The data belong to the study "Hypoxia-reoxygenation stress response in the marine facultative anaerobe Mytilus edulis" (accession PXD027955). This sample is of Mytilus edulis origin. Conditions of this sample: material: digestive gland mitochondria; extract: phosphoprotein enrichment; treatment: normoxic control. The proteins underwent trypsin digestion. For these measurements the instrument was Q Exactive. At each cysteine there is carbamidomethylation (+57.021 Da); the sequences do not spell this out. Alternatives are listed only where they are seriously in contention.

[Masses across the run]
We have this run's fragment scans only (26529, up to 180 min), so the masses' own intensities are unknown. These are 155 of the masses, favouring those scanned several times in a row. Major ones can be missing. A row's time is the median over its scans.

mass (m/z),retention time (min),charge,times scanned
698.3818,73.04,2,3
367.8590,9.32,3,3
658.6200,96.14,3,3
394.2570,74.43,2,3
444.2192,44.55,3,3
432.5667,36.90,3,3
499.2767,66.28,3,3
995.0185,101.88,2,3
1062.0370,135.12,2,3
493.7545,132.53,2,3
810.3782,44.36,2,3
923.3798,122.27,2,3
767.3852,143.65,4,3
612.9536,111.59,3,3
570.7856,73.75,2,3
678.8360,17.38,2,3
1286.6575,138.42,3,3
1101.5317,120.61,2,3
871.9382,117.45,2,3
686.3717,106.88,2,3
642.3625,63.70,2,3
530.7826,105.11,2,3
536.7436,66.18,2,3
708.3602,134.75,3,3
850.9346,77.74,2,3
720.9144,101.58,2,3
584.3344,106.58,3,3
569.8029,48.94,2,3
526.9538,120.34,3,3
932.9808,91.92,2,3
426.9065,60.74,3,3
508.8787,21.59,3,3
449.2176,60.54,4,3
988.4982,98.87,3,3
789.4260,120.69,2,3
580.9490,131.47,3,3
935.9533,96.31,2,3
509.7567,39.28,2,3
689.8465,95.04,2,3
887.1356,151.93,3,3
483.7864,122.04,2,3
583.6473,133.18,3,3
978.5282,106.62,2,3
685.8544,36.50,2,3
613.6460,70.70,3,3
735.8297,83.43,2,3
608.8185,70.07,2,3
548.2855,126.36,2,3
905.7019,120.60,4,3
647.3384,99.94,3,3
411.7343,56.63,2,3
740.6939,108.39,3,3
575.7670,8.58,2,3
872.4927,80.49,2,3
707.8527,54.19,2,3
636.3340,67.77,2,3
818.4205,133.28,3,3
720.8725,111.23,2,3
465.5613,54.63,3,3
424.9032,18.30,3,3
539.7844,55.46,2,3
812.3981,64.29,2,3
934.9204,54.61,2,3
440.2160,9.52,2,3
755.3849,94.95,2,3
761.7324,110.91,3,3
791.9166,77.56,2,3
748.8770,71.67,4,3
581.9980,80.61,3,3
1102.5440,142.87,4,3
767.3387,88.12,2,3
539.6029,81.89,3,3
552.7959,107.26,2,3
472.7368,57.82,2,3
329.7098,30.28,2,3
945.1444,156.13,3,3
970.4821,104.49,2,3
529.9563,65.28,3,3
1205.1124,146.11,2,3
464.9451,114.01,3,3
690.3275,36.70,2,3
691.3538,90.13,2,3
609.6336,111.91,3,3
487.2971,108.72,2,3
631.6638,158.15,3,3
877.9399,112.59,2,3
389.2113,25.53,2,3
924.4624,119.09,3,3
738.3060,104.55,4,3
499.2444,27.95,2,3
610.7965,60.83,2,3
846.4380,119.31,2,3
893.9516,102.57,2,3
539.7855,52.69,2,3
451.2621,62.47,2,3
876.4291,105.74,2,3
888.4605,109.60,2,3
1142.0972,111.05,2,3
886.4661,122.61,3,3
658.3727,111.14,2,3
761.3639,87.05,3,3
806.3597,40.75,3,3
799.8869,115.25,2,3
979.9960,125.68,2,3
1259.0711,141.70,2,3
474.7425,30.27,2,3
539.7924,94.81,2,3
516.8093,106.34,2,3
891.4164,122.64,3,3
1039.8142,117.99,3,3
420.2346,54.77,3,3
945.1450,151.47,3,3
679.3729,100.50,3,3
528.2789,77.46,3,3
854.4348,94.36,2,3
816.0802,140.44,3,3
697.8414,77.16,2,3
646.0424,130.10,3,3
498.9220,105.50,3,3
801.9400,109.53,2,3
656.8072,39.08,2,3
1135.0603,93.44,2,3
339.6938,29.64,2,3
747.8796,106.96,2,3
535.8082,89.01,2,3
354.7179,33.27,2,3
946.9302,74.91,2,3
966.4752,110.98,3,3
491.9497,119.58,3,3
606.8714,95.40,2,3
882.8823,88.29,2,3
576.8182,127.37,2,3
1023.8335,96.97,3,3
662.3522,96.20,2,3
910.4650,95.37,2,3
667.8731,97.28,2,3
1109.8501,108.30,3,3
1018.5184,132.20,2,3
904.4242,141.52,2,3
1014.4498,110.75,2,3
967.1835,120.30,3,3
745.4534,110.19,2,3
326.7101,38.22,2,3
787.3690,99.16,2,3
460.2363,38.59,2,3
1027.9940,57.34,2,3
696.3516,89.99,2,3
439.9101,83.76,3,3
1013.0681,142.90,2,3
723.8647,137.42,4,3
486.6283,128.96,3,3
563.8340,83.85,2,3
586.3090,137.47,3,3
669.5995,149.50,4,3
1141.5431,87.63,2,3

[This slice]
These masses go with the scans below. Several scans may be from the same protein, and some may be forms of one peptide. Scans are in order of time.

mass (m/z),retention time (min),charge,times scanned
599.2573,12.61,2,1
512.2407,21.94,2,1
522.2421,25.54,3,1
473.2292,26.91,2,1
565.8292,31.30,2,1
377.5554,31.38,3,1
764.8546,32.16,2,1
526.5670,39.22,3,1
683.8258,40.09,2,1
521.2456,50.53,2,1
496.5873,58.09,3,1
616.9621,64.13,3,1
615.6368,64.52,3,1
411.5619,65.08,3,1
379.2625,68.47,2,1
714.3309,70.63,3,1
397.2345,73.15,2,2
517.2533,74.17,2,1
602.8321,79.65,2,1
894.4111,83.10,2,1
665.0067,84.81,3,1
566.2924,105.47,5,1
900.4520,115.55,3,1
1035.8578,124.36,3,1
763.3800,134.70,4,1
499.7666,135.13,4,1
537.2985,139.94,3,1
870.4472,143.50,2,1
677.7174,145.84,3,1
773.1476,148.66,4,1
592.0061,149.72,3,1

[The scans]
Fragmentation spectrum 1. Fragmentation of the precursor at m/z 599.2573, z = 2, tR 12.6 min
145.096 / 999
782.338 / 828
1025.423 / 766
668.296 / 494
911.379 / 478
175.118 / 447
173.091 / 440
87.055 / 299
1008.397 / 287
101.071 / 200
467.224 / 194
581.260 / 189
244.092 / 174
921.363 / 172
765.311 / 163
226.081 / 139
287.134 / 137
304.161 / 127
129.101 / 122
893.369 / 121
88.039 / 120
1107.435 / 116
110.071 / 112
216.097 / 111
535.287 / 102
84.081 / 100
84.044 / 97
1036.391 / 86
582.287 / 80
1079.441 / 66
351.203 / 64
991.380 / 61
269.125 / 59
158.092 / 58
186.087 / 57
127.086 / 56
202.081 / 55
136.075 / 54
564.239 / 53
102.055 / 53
Proposed peptide: no confident match

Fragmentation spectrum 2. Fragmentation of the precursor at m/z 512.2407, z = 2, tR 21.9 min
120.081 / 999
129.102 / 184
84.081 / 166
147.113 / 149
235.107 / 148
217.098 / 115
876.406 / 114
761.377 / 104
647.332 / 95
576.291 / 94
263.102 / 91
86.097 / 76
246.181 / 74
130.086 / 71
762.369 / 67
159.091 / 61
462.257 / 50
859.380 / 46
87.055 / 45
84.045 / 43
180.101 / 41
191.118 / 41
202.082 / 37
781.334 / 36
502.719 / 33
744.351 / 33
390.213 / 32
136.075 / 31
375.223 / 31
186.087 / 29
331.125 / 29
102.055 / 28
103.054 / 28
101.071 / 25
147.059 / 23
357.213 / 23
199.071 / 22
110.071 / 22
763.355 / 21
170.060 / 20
Proposed peptide: FDNANSEVK (secure)
From: V-type proton ATPase subunit H (MEDL_20398, A0A8S3RBV9)
Peak identities: [(84.045, "immonium E-H2O"), (84.081, "immonium K-NH3"), (87.055, "immonium N"), (102.055, "immonium E"), (120.081, "immonium F"), (129.102, "y1-H2O"), (130.086, "y1-NH3"), (147.113, "y1"), (186.087, "int. NA"), (202.082, "int. NS"), (235.107, "a2"), (246.181, "y2"), (263.102, "b2"), (331.125, "int. NSE"), (357.213, "y3-H2O"), (375.223, "y3"), (462.257, "y4"), (647.332, "y6"), (744.351, "y7-NH3"), (761.377, "y7"), (859.380, "y8-NH3"), (876.406, "y8")]

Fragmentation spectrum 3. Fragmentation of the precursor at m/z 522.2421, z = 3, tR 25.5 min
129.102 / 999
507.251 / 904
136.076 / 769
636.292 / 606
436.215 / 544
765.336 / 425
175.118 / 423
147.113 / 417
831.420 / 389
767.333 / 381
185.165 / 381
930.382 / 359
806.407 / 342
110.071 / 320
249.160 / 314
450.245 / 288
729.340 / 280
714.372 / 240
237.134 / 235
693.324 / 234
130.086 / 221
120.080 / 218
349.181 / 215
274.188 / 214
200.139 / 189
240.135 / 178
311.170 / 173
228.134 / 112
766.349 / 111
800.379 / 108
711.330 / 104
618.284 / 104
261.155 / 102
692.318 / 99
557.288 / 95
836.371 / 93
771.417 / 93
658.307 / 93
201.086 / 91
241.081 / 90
Proposed peptide: EKEEAAAAEEASSSR (secure)
From: Uncharacterized protein (MEDL_27688, A0A8S3RZL4)
Peak identities: [(175.118, "y1"), (240.135, "b2-H2O"), (349.181, "y3"), (436.215, "y4"), (507.251, "y5"), (618.284, "y6-H2O"), (636.292, "y6"), (658.307, "b6"), (711.330, "b7-H2O"), (729.340, "b7"), (765.336, "y7"), (800.379, "b8"), (836.371, "y8")]

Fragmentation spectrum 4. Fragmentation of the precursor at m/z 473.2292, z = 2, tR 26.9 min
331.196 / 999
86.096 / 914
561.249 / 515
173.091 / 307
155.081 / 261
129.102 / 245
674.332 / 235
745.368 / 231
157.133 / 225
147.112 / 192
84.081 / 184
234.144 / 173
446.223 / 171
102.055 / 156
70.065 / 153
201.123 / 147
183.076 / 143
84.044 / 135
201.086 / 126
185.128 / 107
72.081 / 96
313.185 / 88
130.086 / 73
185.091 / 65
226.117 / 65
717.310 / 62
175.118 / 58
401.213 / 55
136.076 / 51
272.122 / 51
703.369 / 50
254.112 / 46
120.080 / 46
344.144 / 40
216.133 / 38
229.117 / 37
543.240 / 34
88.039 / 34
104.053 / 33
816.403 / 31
Proposed peptide: EAALDDPSK (secure)
From: Tetraspanin (MEDL_65061, A0A8S3V7D8)
Peak identities: [(70.065, "immonium P"), (84.044, "immonium E-H2O"), (84.081, "immonium K-NH3"), (86.096, "immonium L/I"), (88.039, "immonium D"), (102.055, "a1"), (129.102, "y1-H2O"), (130.086, "y1-NH3"), (147.112, "y1"), (157.133, "int. AL-CO"), (173.091, "a2"), (183.076, "b2-H2O"), (185.091, "int. PS"), (185.128, "int. AL"), (201.086, "b2"), (201.123, "int. LD-CO"), (216.133, "y2-H2O"), (229.117, "int. LD"), (234.144, "y2"), (254.112, "b3-H2O"), (272.122, "b3"), (313.185, "y3-H2O"), (331.196, "y3"), (344.144, "int. LDD"), (446.223, "y4"), (543.240, "y5-H2O"), (561.249, "y5"), (674.332, "y6"), (745.368, "y7"), (816.403, "y8")]

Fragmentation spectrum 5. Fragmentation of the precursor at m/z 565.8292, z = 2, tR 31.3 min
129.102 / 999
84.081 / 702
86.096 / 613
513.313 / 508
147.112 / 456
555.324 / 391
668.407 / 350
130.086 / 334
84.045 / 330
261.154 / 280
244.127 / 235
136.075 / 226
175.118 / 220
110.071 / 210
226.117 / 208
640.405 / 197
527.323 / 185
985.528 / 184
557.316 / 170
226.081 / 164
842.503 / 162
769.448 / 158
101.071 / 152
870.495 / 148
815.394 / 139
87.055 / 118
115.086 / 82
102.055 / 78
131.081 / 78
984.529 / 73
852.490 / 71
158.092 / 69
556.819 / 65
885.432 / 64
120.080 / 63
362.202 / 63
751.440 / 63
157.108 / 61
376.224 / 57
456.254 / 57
Proposed peptide: REIGVLTTNK (secure)
From: ABI2 (MEDL_44648, A0A8S3TDQ9)
Peak identities: [(84.045, "immonium E-H2O"), (84.081, "immonium K-NH3"), (86.096, "immonium L/I"), (87.055, "immonium N"), (102.055, "immonium E"), (129.102, "y1-H2O"), (130.086, "y1-NH3"), (147.112, "y1"), (244.127, "y2-NH3"), (261.154, "y2"), (362.202, "y3"), (376.224, "b7-H2O++"), (456.254, "b4"), (527.323, "a5"), (555.324, "b5"), (556.819, "precursor-H2O++"), (557.316, "precursor-NH3++"), (668.407, "b6"), (751.440, "b7-H2O"), (769.448, "b7"), (842.503, "a8"), (852.490, "b8-H2O"), (870.495, "b8"), (984.529, "b9")]

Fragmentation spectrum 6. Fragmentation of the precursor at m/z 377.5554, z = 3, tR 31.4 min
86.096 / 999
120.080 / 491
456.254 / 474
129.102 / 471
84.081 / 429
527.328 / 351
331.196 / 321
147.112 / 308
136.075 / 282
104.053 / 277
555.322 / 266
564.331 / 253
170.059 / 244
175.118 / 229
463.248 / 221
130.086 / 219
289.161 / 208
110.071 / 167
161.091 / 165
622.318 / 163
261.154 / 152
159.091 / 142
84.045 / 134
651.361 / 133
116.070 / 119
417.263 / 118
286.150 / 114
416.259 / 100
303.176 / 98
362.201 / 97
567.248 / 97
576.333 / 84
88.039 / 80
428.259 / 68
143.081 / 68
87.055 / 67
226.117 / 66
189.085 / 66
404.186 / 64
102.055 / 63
Same neutral mass as scan 5, at another charge and at about the same time. Recurring here: scan 5's b4, b5, y1, y2 and y3.
Proposed peptide: REIGVLTTNK (secure)
From: ABI2 (MEDL_44648, A0A8S3TDQ9)
Peak identities: [(84.045, "immonium E-H2O"), (84.081, "immonium K-NH3"), (86.096, "immonium L/I"), (87.055, "immonium N"), (102.055, "immonium E"), (129.102, "y1-H2O"), (130.086, "y1-NH3"), (147.112, "y1"), (261.154, "y2"), (286.150, "b2"), (362.201, "y3"), (428.259, "a4"), (456.254, "b4"), (463.248, "y4"), (527.328, "a5"), (555.322, "b5"), (576.333, "y5")]

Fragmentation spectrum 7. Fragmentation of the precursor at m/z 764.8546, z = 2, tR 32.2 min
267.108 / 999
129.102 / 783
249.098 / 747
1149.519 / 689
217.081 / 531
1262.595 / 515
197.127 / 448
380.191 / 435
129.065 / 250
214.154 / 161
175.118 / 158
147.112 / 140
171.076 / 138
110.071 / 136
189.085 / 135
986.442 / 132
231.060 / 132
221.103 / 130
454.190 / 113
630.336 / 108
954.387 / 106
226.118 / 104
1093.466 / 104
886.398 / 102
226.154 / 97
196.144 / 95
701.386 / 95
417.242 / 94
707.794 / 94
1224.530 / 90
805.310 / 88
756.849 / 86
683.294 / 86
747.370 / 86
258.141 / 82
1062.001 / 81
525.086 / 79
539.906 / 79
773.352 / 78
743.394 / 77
Proposed peptide: EHIYTSEHDELR (probable)
From: AtuD (MEDL_7309, A0A8S3Q7W6)
Peak identities: [(110.071, "immonium H"), (171.076, "int. TS-H2O"), (175.118, "y1"), (189.085, "int. TS"), (217.081, "int. SE"), (249.098, "b2-H2O"), (267.108, "b2"), (380.191, "b3"), (417.242, "y3"), (986.442, "y8"), (1149.519, "y9"), (1262.595, "y10")]

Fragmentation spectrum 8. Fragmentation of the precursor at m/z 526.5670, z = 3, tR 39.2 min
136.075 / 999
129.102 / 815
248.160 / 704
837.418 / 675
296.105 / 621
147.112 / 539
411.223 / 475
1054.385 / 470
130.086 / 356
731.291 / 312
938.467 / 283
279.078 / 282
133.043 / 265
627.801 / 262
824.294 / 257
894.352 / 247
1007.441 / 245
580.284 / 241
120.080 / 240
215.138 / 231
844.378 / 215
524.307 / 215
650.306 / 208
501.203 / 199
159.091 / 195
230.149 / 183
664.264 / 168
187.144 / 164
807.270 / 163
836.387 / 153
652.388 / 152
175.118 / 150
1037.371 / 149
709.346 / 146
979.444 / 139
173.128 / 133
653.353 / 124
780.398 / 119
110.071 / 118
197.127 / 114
Proposed peptide: CYNRDDTEIYTK (secure)
From: Tetraspanin (MEDL_65061, A0A8S3V7D8)
Peak identities: [(129.102, "y1-H2O"), (130.086, "y1-NH3"), (133.043, "a1"), (136.075, "immonium Y"), (147.112, "y1"), (230.149, "y2-H2O"), (248.160, "y2"), (296.105, "a2"), (411.223, "y3"), (501.203, "int. NRDD"), (524.307, "y4"), (627.801, "y10++"), (653.353, "y5"), (807.270, "b6-NH3"), (824.294, "b6"), (1054.385, "b8")]

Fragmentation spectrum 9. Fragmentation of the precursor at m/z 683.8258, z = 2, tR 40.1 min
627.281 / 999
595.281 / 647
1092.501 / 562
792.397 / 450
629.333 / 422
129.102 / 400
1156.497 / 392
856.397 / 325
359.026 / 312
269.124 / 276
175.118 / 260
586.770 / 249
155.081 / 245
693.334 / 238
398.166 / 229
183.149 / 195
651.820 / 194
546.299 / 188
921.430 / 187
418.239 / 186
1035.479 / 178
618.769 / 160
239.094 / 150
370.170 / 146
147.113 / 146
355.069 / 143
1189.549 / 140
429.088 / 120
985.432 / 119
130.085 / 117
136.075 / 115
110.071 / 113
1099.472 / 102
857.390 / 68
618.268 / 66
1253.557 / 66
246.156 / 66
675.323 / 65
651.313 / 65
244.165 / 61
Proposed peptide: LPGNEYM[Oxidation]QTAAR (secure)
From: V-type proton ATPase subunit H (MEDL_20398, A0A8S3RBV9)
Peak identities: [(136.075, "immonium Y"), (175.118, "y1"), (183.149, "a2"), (246.156, "y2"), (269.124, "int. PGN"), (398.166, "int. PGNE"), (418.239, "y4"), (546.299, "y5"), (595.281, "y11-CH4SO++"), (618.268, "y11-H2O++"), (618.769, "y11-NH3++"), (627.281, "y11++"), (629.333, "y6-CH4SO"), (651.820, "precursor-CH4SO++"), (693.334, "y6"), (792.397, "y7-CH4SO"), (856.397, "y7"), (985.432, "y8"), (1035.479, "y9-CH4SO"), (1092.501, "y10-CH4SO"), (1099.472, "y9"), (1156.497, "y10"), (1189.549, "y11-CH4SO"), (1253.557, "y11")]

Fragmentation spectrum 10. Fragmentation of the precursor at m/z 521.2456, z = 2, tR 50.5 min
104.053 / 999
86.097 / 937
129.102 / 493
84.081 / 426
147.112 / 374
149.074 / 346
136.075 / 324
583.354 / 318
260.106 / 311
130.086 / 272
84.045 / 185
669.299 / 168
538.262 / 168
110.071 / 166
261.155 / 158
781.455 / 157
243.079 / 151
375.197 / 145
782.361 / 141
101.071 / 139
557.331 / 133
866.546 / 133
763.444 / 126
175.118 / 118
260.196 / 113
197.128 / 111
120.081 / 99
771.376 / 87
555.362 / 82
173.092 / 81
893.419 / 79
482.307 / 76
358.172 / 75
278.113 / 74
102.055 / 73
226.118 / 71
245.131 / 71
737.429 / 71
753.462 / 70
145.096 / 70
Proposed peptide: MQLMYNNK (secure)
From: Saccharopine dehydrogenase-like oxidoreductase (MEDL_48188, A0A8S3TPZ8)
Peak identities: [(84.045, "immonium Q-NH3"), (84.081, "immonium K-NH3"), (86.097, "immonium L/I"), (101.071, "immonium Q"), (104.053, "immonium M"), (129.102, "y1-H2O"), (130.086, "y1-NH3"), (136.075, "immonium Y"), (147.112, "y1"), (243.079, "b2-NH3"), (245.131, "int. LM"), (260.106, "b2"), (261.155, "y2"), (278.113, "int. YN"), (358.172, "y3-NH3"), (375.197, "y3"), (538.262, "y4"), (669.299, "y5"), (893.419, "y7-NH3")]

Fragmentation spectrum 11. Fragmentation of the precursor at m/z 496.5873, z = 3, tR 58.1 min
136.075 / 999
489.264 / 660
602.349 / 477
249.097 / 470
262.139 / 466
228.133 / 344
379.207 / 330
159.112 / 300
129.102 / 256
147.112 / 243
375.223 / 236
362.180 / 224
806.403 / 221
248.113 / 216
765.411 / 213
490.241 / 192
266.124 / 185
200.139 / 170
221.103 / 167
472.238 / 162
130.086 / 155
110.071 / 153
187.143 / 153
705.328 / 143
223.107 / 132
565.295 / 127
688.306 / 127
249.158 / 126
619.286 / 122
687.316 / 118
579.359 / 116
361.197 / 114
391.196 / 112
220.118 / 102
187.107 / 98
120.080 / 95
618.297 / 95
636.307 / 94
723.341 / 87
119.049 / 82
Proposed peptide: QHLQESYINLDK (secure)
From: ABI2 (MEDL_44648, A0A8S3TDQ9)
Peak identities: [(110.071, "immonium H"), (129.102, "y1-H2O"), (130.086, "y1-NH3"), (136.075, "immonium Y"), (147.112, "y1"), (200.139, "int. IN-CO"), (228.133, "int. IN"), (248.113, "b2-H2O"), (249.097, "b2-NH3"), (262.139, "y2"), (266.124, "b2"), (361.197, "b3-H2O"), (375.223, "y3"), (379.207, "b3"), (391.196, "int. YIN"), (472.238, "y4-NH3"), (489.264, "y4"), (490.241, "b4-NH3"), (602.349, "y5"), (618.297, "b5-H2O"), (619.286, "b5-NH3"), (636.307, "b5"), (705.328, "b6-H2O"), (723.341, "b6"), (765.411, "y6")]

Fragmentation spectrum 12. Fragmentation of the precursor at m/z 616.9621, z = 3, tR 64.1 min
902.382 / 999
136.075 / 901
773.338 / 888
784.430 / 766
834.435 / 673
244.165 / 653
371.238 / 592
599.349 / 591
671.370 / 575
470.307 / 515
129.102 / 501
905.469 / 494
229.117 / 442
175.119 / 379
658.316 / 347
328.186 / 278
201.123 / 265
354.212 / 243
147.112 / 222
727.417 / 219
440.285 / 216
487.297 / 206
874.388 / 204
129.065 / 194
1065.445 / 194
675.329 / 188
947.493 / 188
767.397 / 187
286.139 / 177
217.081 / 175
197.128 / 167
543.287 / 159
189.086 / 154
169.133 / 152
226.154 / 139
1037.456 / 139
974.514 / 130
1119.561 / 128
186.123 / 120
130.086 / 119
Proposed peptide: GRESLDDEYGQEVPVR (secure)
From: 5'-AMP-activated protein kinase subunit beta-1 (MEDL_69227, A0A8S3VSW5)
Peak identities: [(136.075, "immonium Y"), (169.133, "int. VP-CO"), (175.119, "y1"), (186.123, "y3++"), (189.086, "int. ES-CO"), (197.128, "int. VP"), (201.123, "int. SL"), (217.081, "int. ES"), (229.117, "int. LD"), (354.212, "y3-NH3"), (371.238, "y3"), (470.307, "y4"), (543.287, "b5"), (599.349, "y5"), (658.316, "b6"), (767.397, "y7-NH3"), (773.338, "b7"), (784.430, "y7"), (874.388, "a8"), (902.382, "b8"), (947.493, "y8"), (1037.456, "a9"), (1065.445, "b9")]

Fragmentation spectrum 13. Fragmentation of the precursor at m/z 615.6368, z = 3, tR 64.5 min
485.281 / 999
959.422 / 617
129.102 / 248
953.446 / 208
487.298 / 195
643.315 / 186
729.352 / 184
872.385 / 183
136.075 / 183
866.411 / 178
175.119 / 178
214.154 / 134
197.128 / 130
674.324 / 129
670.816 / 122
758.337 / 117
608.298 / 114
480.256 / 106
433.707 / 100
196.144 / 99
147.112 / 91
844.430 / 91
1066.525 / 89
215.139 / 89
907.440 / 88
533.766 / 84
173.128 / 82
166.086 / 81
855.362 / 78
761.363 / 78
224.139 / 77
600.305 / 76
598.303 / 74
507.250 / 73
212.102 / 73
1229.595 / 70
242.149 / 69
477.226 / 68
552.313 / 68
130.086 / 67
Proposed peptide: QLVM[Oxidation]QYLSHEDPNVR (secure)
From: V-type proton ATPase subunit H (MEDL_20398, A0A8S3RBV9)
Peak identities: [(136.075, "immonium Y"), (175.119, "y1"), (212.102, "int. PN"), (214.154, "a2"), (224.139, "b2-H2O"), (242.149, "b2"), (433.707, "y7++"), (477.226, "y8++"), (485.281, "y4"), (533.766, "y9++"), (552.313, "b5-CH4SO"), (598.303, "b5-H2O"), (600.305, "y5"), (670.816, "y11-NH3++"), (729.352, "y6"), (761.363, "b6-H2O"), (866.411, "y7"), (953.446, "y8"), (1066.525, "y9"), (1229.595, "y10")]
Probable co-eluting peptide: ASISNDYSAFR [z=2] - y4 480.256, y5 643.315, y7 872.385, y8 959.422

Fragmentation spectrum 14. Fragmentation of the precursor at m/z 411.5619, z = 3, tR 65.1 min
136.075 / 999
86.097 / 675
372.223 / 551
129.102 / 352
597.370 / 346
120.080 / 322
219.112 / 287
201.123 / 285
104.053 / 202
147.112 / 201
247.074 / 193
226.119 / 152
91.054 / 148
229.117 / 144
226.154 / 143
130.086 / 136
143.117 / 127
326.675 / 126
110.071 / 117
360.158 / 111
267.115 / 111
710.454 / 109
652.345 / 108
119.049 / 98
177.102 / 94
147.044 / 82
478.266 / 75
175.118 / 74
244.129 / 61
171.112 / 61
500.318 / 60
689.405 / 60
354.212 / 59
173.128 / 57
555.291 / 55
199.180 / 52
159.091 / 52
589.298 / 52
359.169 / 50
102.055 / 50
Proposed peptide: YMDILPKPQK (secure)
From: AtuD (MEDL_7309, A0A8S3Q7W6)
Peak identities: [(86.097, "immonium L/I"), (104.053, "immonium M"), (129.102, "y1-H2O"), (130.086, "y1-NH3"), (136.075, "immonium Y"), (147.112, "y1"), (201.123, "int. DI-CO"), (226.119, "int. PQ"), (226.154, "int. PK"), (229.117, "int. DI"), (247.074, "int. MD"), (267.115, "a2"), (354.212, "y3-H2O"), (360.158, "int. MDI"), (372.223, "y3"), (500.318, "y4"), (597.370, "y5"), (710.454, "y6")]

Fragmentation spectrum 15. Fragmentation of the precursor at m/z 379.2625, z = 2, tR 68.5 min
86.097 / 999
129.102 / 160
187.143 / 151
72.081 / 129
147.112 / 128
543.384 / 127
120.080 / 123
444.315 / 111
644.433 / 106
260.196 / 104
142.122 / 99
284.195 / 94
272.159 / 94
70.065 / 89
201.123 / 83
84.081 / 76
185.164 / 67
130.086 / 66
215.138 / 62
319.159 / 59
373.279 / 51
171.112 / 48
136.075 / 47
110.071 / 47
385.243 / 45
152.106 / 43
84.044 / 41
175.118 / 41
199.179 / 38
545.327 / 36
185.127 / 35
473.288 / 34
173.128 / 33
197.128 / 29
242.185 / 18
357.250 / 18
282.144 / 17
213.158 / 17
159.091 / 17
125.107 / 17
Proposed peptide: LTVALLK (probable)
From: GRIN (MEDL_47377, A0A8S3TM85)
Peak identities: [(72.081, "immonium V"), (84.081, "immonium K-NH3"), (86.097, "immonium L/I"), (129.102, "y1-H2O"), (130.086, "y1-NH3"), (147.112, "y1"), (171.112, "int. VA"), (173.128, "int. TV-CO"), (185.127, "int. AL"), (187.143, "a2"), (197.128, "b2-H2O"), (201.123, "int. TV"), (215.138, "b2"), (242.185, "y2-H2O"), (260.196, "y2"), (272.159, "int. TVA"), (284.195, "int. VAL"), (357.250, "a4"), (373.279, "y3"), (385.243, "b4"), (444.315, "y4"), (543.384, "y5"), (644.433, "y6")]

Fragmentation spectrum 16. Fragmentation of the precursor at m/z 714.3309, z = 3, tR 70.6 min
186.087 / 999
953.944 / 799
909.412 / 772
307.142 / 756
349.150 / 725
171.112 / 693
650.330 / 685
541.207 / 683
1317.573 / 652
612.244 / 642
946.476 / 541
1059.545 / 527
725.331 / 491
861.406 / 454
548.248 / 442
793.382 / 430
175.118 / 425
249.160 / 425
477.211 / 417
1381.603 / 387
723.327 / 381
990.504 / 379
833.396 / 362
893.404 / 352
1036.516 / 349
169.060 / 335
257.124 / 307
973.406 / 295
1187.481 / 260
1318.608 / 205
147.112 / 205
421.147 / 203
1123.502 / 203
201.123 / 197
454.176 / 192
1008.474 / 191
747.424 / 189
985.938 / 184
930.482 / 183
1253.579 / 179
Proposed peptide: AVGQYIQGHDVTM[Oxidation]LASM[Oxidation]CK (secure)
From: AtuD (MEDL_7309, A0A8S3Q7W6)
Peak identities: [(147.112, "y1"), (171.112, "b2"), (307.142, "y2"), (349.150, "int. GQY"), (454.176, "y3"), (477.211, "y4-CH4SO"), (541.207, "y4"), (548.248, "y5-CH4SO"), (612.244, "y5"), (725.331, "y6"), (893.404, "y15++"), (909.412, "b17-NH3++"), (953.944, "y17-CH4SO++"), (973.406, "y8"), (985.938, "y17++"), (1123.502, "y10-CH4SO"), (1381.603, "y12")]

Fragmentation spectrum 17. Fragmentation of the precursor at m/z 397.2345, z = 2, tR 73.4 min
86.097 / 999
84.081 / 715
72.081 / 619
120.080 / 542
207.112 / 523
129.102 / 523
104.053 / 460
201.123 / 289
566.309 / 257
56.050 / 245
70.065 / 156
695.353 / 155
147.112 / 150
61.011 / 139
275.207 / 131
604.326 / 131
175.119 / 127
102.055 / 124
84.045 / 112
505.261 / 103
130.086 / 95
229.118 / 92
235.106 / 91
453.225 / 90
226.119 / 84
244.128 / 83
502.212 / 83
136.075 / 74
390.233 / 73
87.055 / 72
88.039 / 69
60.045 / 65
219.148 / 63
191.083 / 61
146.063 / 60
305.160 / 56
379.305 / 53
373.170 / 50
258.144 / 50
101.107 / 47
Proposed peptide: unidentified

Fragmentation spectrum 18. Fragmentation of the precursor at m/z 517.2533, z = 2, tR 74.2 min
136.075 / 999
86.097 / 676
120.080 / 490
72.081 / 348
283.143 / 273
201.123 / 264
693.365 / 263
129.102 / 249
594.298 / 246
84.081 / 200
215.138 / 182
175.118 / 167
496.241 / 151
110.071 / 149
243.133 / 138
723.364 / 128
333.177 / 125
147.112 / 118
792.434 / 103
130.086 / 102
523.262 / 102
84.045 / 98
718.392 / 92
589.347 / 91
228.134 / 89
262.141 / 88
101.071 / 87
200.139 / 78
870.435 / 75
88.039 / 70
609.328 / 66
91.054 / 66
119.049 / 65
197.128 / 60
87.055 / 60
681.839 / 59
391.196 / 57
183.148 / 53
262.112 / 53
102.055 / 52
Proposed peptide: YFNLYADK (secure)
From: Flavin-containing monooxygenase (MEDL_22061, A0A8S3RID3)
Peak identities: [(84.081, "immonium K-NH3"), (86.097, "immonium L/I"), (87.055, "immonium N"), (88.039, "immonium D"), (120.080, "immonium F"), (129.102, "y1-H2O"), (130.086, "y1-NH3"), (136.075, "immonium Y"), (147.112, "y1"), (200.139, "int. NL-CO"), (228.134, "int. NL"), (262.141, "y2"), (283.143, "a2"), (333.177, "y3"), (391.196, "int. NLY"), (496.241, "y4"), (609.328, "y5"), (723.364, "y6"), (870.435, "y7")]

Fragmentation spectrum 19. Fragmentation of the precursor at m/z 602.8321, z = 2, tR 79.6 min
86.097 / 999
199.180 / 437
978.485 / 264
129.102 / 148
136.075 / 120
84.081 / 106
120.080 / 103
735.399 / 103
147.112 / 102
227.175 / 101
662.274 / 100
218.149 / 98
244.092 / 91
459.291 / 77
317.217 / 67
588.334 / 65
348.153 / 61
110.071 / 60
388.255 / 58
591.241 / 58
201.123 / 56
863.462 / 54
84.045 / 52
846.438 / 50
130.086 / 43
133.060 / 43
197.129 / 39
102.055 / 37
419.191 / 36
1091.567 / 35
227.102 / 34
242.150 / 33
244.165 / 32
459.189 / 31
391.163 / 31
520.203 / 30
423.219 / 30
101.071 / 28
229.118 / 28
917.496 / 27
Proposed peptide: IIDQFEAAVAK (secure)
From: long-chain-fatty-acid--CoA ligase (MEDL_45892, A0A8S3TI71)
Peak identities: [(84.045, "immonium E-H2O"), (84.081, "immonium K-NH3"), (86.097, "immonium L/I"), (101.071, "immonium Q"), (102.055, "immonium E"), (120.080, "immonium F"), (129.102, "y1-H2O"), (130.086, "y1-NH3"), (147.112, "y1"), (199.180, "a2"), (201.123, "y2-NH3"), (218.149, "y2"), (227.175, "b2"), (229.118, "int. ID"), (242.150, "int. AAV"), (244.092, "int. DQ"), (317.217, "y3"), (348.153, "int. FEA"), (388.255, "y4"), (391.163, "int. DQF"), (419.191, "int. FEAA"), (459.291, "y5"), (520.203, "int. DQFE"), (588.334, "y6"), (735.399, "y7"), (846.438, "y8-NH3"), (863.462, "y8"), (978.485, "y9"), (1091.567, "y10")]

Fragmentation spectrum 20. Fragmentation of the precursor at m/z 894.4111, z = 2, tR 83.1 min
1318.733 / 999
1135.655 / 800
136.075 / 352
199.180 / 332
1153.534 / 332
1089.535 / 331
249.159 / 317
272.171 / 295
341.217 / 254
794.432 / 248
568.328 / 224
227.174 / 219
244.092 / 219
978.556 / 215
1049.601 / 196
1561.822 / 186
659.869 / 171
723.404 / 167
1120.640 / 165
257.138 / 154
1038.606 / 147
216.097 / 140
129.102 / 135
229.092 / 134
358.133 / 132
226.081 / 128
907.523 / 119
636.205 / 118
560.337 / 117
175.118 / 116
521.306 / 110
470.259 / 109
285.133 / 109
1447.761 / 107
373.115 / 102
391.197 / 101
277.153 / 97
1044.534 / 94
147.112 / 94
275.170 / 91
Proposed peptide: YINNEPCDLM[Oxidation]FVGAK as its M+1 isotope (probable)
From: GRIN (MEDL_47377, A0A8S3TM85)
Peak identities: [(129.102, "y1-H2O"), (136.075, "immonium Y"), (147.112, "y1"), (249.159, "a2"), (275.170, "y3"), (277.153, "b2"), (391.197, "b3"), (521.306, "y5"), (1089.535, "y10-CH4SO"), (1153.534, "y10")]

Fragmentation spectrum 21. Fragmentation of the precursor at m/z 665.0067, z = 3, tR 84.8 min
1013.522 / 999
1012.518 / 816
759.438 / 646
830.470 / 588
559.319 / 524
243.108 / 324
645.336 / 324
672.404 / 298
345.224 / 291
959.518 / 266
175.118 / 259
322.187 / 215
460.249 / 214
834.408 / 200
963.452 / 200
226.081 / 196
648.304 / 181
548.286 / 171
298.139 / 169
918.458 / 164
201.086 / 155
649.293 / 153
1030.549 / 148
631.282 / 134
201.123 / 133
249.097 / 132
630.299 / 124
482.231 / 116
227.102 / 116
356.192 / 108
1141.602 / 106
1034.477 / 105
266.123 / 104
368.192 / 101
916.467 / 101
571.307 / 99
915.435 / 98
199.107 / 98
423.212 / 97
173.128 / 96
Proposed peptide: QHIGETPAEAEASLVDVAR (secure)
From: FARP2 (MEDL_32697, A0A8S3SGU1)
Peak identities: [(173.128, "int. SL-CO"), (175.118, "y1"), (199.107, "int. TP"), (201.086, "int. AE"), (201.123, "int. SL"), (249.097, "b2-NH3"), (266.123, "b2"), (298.139, "int. PAE"), (345.224, "y3"), (460.249, "y4"), (482.231, "b9++"), (559.319, "y5"), (648.304, "b6-H2O"), (649.293, "b6-NH3"), (672.404, "y6"), (759.438, "y7"), (830.470, "y8"), (834.408, "b8"), (959.518, "y9"), (963.452, "b9"), (1013.522, "y10-NH3"), (1030.549, "y10"), (1034.477, "b10")]

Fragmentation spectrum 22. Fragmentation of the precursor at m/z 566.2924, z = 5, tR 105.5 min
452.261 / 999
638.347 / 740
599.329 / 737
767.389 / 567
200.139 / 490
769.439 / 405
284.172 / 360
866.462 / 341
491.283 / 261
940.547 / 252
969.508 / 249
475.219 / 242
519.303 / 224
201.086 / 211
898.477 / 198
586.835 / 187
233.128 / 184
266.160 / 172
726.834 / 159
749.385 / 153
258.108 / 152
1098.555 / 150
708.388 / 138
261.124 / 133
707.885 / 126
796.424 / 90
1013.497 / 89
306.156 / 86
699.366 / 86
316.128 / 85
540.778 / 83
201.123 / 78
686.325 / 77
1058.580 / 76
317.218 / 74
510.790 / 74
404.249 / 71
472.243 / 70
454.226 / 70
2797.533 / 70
Proposed peptide: KIIDKDINPYVDEWEAEGIFPAHK (probable)
From: AtuD (MEDL_7309, A0A8S3Q7W6)
Peak identities: [(201.086, "int. EA"), (233.128, "int. PY-CO"), (258.108, "int. AEG"), (261.124, "int. PY"), (266.160, "y2-H2O"), (284.172, "y2"), (306.156, "int. PAH"), (316.128, "int. EW"), (452.261, "y4"), (472.243, "int. IDKD"), (475.219, "int. PYVD"), (510.790, "b9-NH3++"), (519.303, "b9++"), (540.778, "y10-H2O++"), (599.329, "y5"), (699.366, "b12-NH3++"), (707.885, "b12++"), (708.388, "b12++ M+1"), (769.439, "y7"), (898.477, "y8"), (940.547, "b8"), (969.508, "y9"), (1098.555, "y10")]
Probable co-eluting peptide: NIQAEEM[Oxidation]VEFSSGLK [z=3] - y3 317.218, y4 404.249, y5 491.283, y6 638.347, y7 767.389, y8 866.462, y9 1013.497

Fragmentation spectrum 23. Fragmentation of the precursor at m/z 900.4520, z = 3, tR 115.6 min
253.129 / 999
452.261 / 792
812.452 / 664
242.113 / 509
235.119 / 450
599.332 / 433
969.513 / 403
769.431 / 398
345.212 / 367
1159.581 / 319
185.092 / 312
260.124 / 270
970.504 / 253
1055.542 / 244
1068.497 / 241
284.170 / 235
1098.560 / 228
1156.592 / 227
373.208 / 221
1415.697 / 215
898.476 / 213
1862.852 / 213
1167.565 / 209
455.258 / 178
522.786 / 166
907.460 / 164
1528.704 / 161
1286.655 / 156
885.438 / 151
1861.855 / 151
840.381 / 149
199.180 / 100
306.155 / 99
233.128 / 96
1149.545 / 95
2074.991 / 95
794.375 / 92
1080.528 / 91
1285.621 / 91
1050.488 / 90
Compared with scan 22, the neutral mass is about 128.09 Da lighter. The peaks in common include scan 22's y2, y4, y5, y7, y8, y9 and y10. Shifted by that mass, divided by the ion's charge: that scan's b8 to 812.452 (b7 here), b9++ to 455.258 (b8++ here).
Proposed peptide: IIDKDINPYVDEWEAEGIFPAHK (secure)
From: AtuD (MEDL_7309, A0A8S3Q7W6)
Peak identities: [(199.180, "a2"), (284.170, "y2"), (306.155, "int. PAH"), (452.261, "y4"), (455.258, "b8++"), (599.332, "y5"), (769.431, "y7"), (812.452, "b7"), (898.476, "y8"), (969.513, "y9"), (1055.542, "b9-NH3"), (1080.528, "y10-H2O"), (1098.560, "y10"), (1286.655, "b11"), (1415.697, "b12"), (1528.704, "y13")]

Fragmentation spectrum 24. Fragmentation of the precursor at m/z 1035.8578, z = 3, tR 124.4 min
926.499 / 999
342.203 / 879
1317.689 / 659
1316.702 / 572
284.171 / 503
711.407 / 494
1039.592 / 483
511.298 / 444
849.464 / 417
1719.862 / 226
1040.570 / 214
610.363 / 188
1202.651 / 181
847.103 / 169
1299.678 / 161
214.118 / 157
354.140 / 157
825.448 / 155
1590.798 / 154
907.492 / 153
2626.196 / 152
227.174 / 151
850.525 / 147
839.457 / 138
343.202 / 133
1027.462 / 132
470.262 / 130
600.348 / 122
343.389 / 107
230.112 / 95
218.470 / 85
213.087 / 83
Proposed peptide: LLDLQQNVVSEM[Oxidation]ESSVNYLSQTVNIHK as its M+1 isotope (favoured); else LLDLQQNVVSEM[Oxidation]ESSVN[Deamidated]YLSQTVNIHK (outside chance)
Deamidation and a 13C precursor both add about 1 Da.
From: ABI2 (MEDL_44648, A0A8S3TDQ9)
Peak identities (best match): [(214.118, "int. NV"), (227.174, "b2"), (230.112, "int. QT"), (284.171, "y2"), (342.203, "b3"), (470.262, "int. LDLQ"), (511.298, "y4"), (610.363, "y5"), (711.407, "b6"), (825.448, "b7"), (839.457, "y7"), (907.492, "b8-NH3"), (926.499, "y8"), (1039.592, "y9"), (1202.651, "y10"), (1299.678, "y11-NH3"), (1316.702, "y11")]

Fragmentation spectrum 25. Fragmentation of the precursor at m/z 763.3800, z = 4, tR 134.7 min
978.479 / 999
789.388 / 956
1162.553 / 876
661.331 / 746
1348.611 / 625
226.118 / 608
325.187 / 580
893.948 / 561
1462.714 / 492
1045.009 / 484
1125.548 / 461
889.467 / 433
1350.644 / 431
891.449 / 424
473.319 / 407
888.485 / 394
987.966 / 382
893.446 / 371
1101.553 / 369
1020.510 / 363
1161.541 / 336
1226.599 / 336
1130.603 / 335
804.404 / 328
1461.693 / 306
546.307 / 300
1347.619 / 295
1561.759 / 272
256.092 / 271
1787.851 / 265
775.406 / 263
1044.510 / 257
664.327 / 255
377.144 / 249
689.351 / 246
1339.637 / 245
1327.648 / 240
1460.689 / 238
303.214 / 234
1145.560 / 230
Proposed peptide: DPILQHAIQNIETYSTTFSSSEDGIKR (probable)
From: GRIN (MEDL_47377, A0A8S3TM85)
Peak identities: [(303.214, "y2"), (473.319, "y4"), (664.327, "y12++"), (775.406, "b7"), (789.388, "y14++"), (888.485, "b8"), (891.449, "y8"), (978.479, "y9"), (1125.548, "y10"), (1130.603, "b10"), (1226.599, "y11"), (1327.648, "y12")]

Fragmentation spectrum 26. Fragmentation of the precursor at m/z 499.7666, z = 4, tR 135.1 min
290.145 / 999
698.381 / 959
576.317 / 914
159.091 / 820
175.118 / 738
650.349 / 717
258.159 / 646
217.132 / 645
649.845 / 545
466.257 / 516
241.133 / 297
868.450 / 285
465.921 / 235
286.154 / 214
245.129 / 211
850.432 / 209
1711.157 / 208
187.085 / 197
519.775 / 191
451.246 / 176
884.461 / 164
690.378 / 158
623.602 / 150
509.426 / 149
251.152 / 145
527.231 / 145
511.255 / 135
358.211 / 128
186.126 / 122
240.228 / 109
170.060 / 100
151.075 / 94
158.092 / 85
Proposed peptide: ESVWVPFLHLLNRDDR (probable)
From: V-type proton ATPase subunit H (MEDL_20398, A0A8S3RBV9)
Peak identities: [(158.092, "y1-NH3"), (159.091, "immonium W"), (175.118, "y1"), (217.132, "int. PF-CO"), (245.129, "int. PF"), (251.152, "int. LH"), (258.159, "int. VW-CO"), (286.154, "int. VW"), (290.145, "y2"), (358.211, "int. PFL"), (451.246, "y7++"), (465.921, "y11+++"), (511.255, "y8-NH3++"), (519.775, "y8++"), (576.317, "y9++"), (649.845, "y10++"), (650.349, "y10++ M+1"), (698.381, "y11++"), (884.461, "y7-NH3")]

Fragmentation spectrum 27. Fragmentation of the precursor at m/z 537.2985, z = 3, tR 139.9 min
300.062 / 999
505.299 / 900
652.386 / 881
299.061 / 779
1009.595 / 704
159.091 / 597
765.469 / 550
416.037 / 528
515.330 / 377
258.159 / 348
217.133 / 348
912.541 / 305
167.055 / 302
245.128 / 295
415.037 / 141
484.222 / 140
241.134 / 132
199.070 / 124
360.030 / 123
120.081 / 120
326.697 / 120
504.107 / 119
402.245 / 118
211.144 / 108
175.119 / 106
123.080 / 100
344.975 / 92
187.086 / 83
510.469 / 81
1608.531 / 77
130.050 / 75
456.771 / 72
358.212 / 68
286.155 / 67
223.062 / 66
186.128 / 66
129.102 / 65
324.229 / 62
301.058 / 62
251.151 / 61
Against scan 26, the neutral mass is about 386.16 Da lighter. Shared peaks include scan 26's y1. Shifted by that mass, divided by the ion's charge: that scan's y8++ to 326.697 (y5++ here), y10++ to 456.771 (y7++ here), y11++ to 505.299 (y8++ here).
Proposed peptide: ESVWVPFLHLLNR (secure)
From: V-type proton ATPase subunit H (MEDL_20398, A0A8S3RBV9)
Peak identities: [(120.081, "immonium F"), (159.091, "immonium W"), (175.119, "y1"), (199.070, "b2-H2O"), (217.133, "int. PF-CO"), (245.128, "int. PF"), (251.151, "int. LH"), (258.159, "int. VW-CO"), (286.155, "int. VW"), (326.697, "y5++"), (358.212, "int. PFL"), (402.245, "y3"), (456.771, "y7++"), (484.222, "b4-H2O"), (505.299, "y8++"), (515.330, "y4"), (652.386, "y5"), (765.469, "y6"), (912.541, "y7"), (1009.595, "y8")]

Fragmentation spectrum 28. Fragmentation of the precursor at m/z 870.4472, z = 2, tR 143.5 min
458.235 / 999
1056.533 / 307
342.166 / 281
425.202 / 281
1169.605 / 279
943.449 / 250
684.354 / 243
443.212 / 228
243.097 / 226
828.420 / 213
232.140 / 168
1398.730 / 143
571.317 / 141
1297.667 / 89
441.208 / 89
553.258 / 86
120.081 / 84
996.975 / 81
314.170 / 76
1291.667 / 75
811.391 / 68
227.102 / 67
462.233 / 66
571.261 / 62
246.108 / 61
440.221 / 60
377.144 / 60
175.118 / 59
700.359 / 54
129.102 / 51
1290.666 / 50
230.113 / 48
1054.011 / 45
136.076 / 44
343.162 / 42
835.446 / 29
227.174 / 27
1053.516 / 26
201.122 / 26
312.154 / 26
Proposed peptide: [Acetyl]-AEVTQLLDQEIPEGR (secure)
From: ABI2 (MEDL_44648, A0A8S3TDQ9)
Peak identities: [(175.118, "y1"), (201.122, "int. VT"), (227.102, "int. PE"), (227.174, "int. LL"), (230.113, "int. TQ"), (232.140, "y2"), (243.097, "b2"), (314.170, "a3"), (342.166, "b3"), (425.202, "b4-H2O"), (440.221, "y4-H2O"), (441.208, "y4-NH3"), (443.212, "b4"), (458.235, "y4"), (553.258, "b5-H2O"), (571.317, "y5"), (684.354, "b6"), (700.359, "y6"), (811.391, "y7-NH3"), (828.420, "y7"), (943.449, "y8"), (1056.533, "y9"), (1169.605, "y10"), (1297.667, "y11"), (1398.730, "y12")]

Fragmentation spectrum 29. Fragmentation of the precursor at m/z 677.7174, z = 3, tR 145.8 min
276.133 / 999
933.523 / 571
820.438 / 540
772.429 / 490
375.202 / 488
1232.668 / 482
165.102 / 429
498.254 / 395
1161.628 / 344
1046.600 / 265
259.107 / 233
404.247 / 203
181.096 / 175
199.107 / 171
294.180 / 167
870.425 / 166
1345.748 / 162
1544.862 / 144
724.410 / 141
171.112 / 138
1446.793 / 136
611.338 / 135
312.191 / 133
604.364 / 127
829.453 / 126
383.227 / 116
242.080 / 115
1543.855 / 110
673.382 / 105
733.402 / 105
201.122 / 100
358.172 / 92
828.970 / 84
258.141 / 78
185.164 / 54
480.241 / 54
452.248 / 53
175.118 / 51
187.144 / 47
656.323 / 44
Proposed peptide: FQVIPTLADILSETVKEK (secure)
From: V-type proton ATPase subunit H (MEDL_20398, A0A8S3RBV9)
Peak identities: [(171.112, "int. PT-CO"), (181.096, "int. PT-H2O"), (199.107, "int. PT"), (201.122, "int. LS"), (258.141, "y2-H2O"), (259.107, "b2-NH3"), (276.133, "b2"), (294.180, "int. IPT-H2O"), (312.191, "int. IPT"), (358.172, "b3-NH3"), (375.202, "b3"), (383.227, "int. PTLA"), (404.247, "y3"), (498.254, "int. PTLAD"), (604.364, "y5"), (611.338, "int. PTLADI"), (673.382, "y12++"), (733.402, "y6"), (772.429, "y14++"), (820.438, "y7"), (828.970, "y15++"), (933.523, "y8"), (1046.600, "y9"), (1161.628, "y10"), (1232.668, "y11"), (1345.748, "y12"), (1446.793, "y13"), (1543.855, "y14"), (1544.862, "y14 M+1")]

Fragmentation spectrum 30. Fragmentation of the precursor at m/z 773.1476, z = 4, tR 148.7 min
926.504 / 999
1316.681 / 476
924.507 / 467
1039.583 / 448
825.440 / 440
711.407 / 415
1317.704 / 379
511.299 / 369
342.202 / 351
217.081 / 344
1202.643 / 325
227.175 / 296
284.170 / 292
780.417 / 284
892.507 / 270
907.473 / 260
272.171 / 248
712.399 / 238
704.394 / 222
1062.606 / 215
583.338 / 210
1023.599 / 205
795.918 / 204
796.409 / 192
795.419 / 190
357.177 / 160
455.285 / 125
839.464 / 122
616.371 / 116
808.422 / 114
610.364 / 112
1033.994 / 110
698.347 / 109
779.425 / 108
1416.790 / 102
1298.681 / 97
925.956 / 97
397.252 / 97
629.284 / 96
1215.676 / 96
Proposed peptide: LLDLQQNVVSEMESSVNYLSQTVNIHK as its M+1 isotope (secure)
From: ABI2 (MEDL_44648, A0A8S3TDQ9)
Peak identities: [(217.081, "int. SE"), (227.175, "b2"), (284.170, "y2"), (342.202, "b3"), (357.177, "int. DLQ"), (397.252, "y3"), (455.285, "b4"), (511.299, "y4"), (583.338, "b5"), (610.364, "y5"), (711.407, "b6"), (795.419, "y14++"), (795.918, "y14++ M+1"), (808.422, "b7-NH3"), (825.440, "b7"), (839.464, "y7"), (907.473, "b8-NH3"), (924.507, "b8"), (926.504, "y8"), (1023.599, "b9"), (1039.583, "y9"), (1202.643, "y10"), (1298.681, "y11-H2O"), (1316.681, "y11")]

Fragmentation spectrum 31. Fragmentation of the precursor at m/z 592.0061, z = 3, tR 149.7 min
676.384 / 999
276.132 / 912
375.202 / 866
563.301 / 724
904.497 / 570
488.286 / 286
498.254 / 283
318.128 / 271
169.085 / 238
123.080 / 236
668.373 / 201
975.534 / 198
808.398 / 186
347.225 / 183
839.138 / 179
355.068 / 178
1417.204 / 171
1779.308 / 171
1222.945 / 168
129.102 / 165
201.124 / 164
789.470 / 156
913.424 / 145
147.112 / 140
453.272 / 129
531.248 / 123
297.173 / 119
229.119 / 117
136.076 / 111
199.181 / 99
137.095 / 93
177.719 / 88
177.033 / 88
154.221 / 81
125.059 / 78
Relative to scan 29, the neutral mass is about 257.13 Da lighter. The peaks in common include scan 29's b2 and b3. Moved by the same mass: that scan's y3 to 147.112 (y1 here), y5 to 347.225 (y3 here), y7 to 563.301 (y5 here), y8 to 676.384 (y6 here), y9 to 789.470 (y7 here).
Proposed peptide: FQVIPTLADILSETVK (secure)
From: V-type proton ATPase subunit H (MEDL_20398, A0A8S3RBV9)
Peak identities: [(129.102, "y1-H2O"), (147.112, "y1"), (201.124, "int. LS"), (229.119, "int. DI"), (276.132, "b2"), (318.128, "int. SET"), (347.225, "y3"), (375.202, "b3"), (488.286, "b4"), (498.254, "int. PTLAD"), (563.301, "y5"), (668.373, "b6-H2O"), (676.384, "y6"), (789.470, "y7"), (904.497, "y8"), (975.534, "y9")]

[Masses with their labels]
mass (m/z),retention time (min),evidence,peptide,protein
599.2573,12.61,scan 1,no label,-
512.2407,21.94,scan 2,FDNANSEVK,V-type proton ATPase subunit H (A0A8S3RBV9)
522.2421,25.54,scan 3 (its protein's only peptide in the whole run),EKEEAAAAEEASSSR,Uncharacterized protein (A0A8S3RZL4) (rests on one peptide)
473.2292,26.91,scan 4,EAALDDPSK,Tetraspanin (A0A8S3V7D8)
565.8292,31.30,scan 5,REIGVLTTNK,ABI2 (A0A8S3TDQ9)
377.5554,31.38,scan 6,REIGVLTTNK,ABI2 (A0A8S3TDQ9)
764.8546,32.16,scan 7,EHIYTSEHDELR,AtuD (A0A8S3Q7W6)
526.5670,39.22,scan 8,CYNRDDTEIYTK,Tetraspanin (A0A8S3V7D8)
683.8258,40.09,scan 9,LPGNEYM[Oxidation]QTAAR,V-type proton ATPase subunit H (A0A8S3RBV9)
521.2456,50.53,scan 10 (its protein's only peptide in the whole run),MQLMYNNK,Saccharopine dehydrogenase-like oxidoreductase (A0A8S3TPZ8) (rests on one peptide)
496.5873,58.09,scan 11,QHLQESYINLDK,ABI2 (A0A8S3TDQ9)
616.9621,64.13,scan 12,GRESLDDEYGQEVPVR,5'-AMP-activated protein kinase subunit beta-1 (A0A8S3VSW5)
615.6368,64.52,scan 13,QLVM[Oxidation]QYLSHEDPNVR,V-type proton ATPase subunit H (A0A8S3RBV9)
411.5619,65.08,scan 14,YMDILPKPQK,AtuD (A0A8S3Q7W6)
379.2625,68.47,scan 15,LTVALLK,GRIN (A0A8S3TM85)
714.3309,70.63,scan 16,AVGQYIQGHDVTM[Oxidation]LASM[Oxidation]CK,AtuD (A0A8S3Q7W6)
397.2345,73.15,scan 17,no label,-
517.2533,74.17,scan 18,YFNLYADK,Flavin-containing monooxygenase (A0A8S3RID3)
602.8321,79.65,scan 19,IIDQFEAAVAK,long-chain-fatty-acid--CoA ligase (A0A8S3TI71)
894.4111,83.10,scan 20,YINNEPCDLM[Oxidation]FVGAK as its M+1 isotope,GRIN (A0A8S3TM85)
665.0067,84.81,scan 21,QHIGETPAEAEASLVDVAR,FARP2 (A0A8S3SGU1)
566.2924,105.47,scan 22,KIIDKDINPYVDEWEAEGIFPAHK,AtuD (A0A8S3Q7W6)
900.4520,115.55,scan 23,IIDKDINPYVDEWEAEGIFPAHK,AtuD (A0A8S3Q7W6)
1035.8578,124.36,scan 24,LLDLQQNVVSEM[Oxidation]ESSVNYLSQTVNIHK as its M+1 isotope (uncertain),ABI2 (A0A8S3TDQ9)
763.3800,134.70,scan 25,DPILQHAIQNIETYSTTFSSSEDGIKR,GRIN (A0A8S3TM85)
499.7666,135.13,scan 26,ESVWVPFLHLLNRDDR,V-type proton ATPase subunit H (A0A8S3RBV9)
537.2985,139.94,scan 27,ESVWVPFLHLLNR,V-type proton ATPase subunit H (A0A8S3RBV9)
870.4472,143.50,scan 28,[Acetyl]-AEVTQLLDQEIPEGR,ABI2 (A0A8S3TDQ9)
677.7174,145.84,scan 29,FQVIPTLADILSETVKEK,V-type proton ATPase subunit H (A0A8S3RBV9)
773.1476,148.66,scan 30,LLDLQQNVVSEMESSVNYLSQTVNIHK as its M+1 isotope,ABI2 (A0A8S3TDQ9)
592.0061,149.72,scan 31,FQVIPTLADILSETVK,V-type proton ATPase subunit H (A0A8S3RBV9)

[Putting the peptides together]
- Scans 2, 9, 13, 26, 27, 29 and 31: 7 peptides of V-type proton ATPase subunit H (MEDL_20398, A0A8S3RBV9). These scans cover residues 62-70, 113-128, 167-178, 239-256 and 411-425 of its 464 residues.
- Scans 4 and 8: 2 peptides of Tetraspanin (MEDL_65061, A0A8S3V7D8). These scans cover residues 183-191 and 200-211 of its 257 residues.
- Scans 5, 6, 11, 24, 28 and 30: 4 peptides of ABI2 (MEDL_44648, A0A8S3TDQ9). These scans cover residues 2-28, 75-101 and 107-116 of its 433 residues.
- Scans 7, 14, 16, 22 and 23: 5 peptides of AtuD (MEDL_7309, A0A8S3Q7W6). These scans cover residues 36-47, 52-75, 338-356 and 412-421 of its 423 residues.
- Scans 15, 20 and 25: 3 peptides of GRIN (MEDL_47377, A0A8S3TM85). These scans cover residues 258-284, 304-318 and 337-343 of its 462 residues.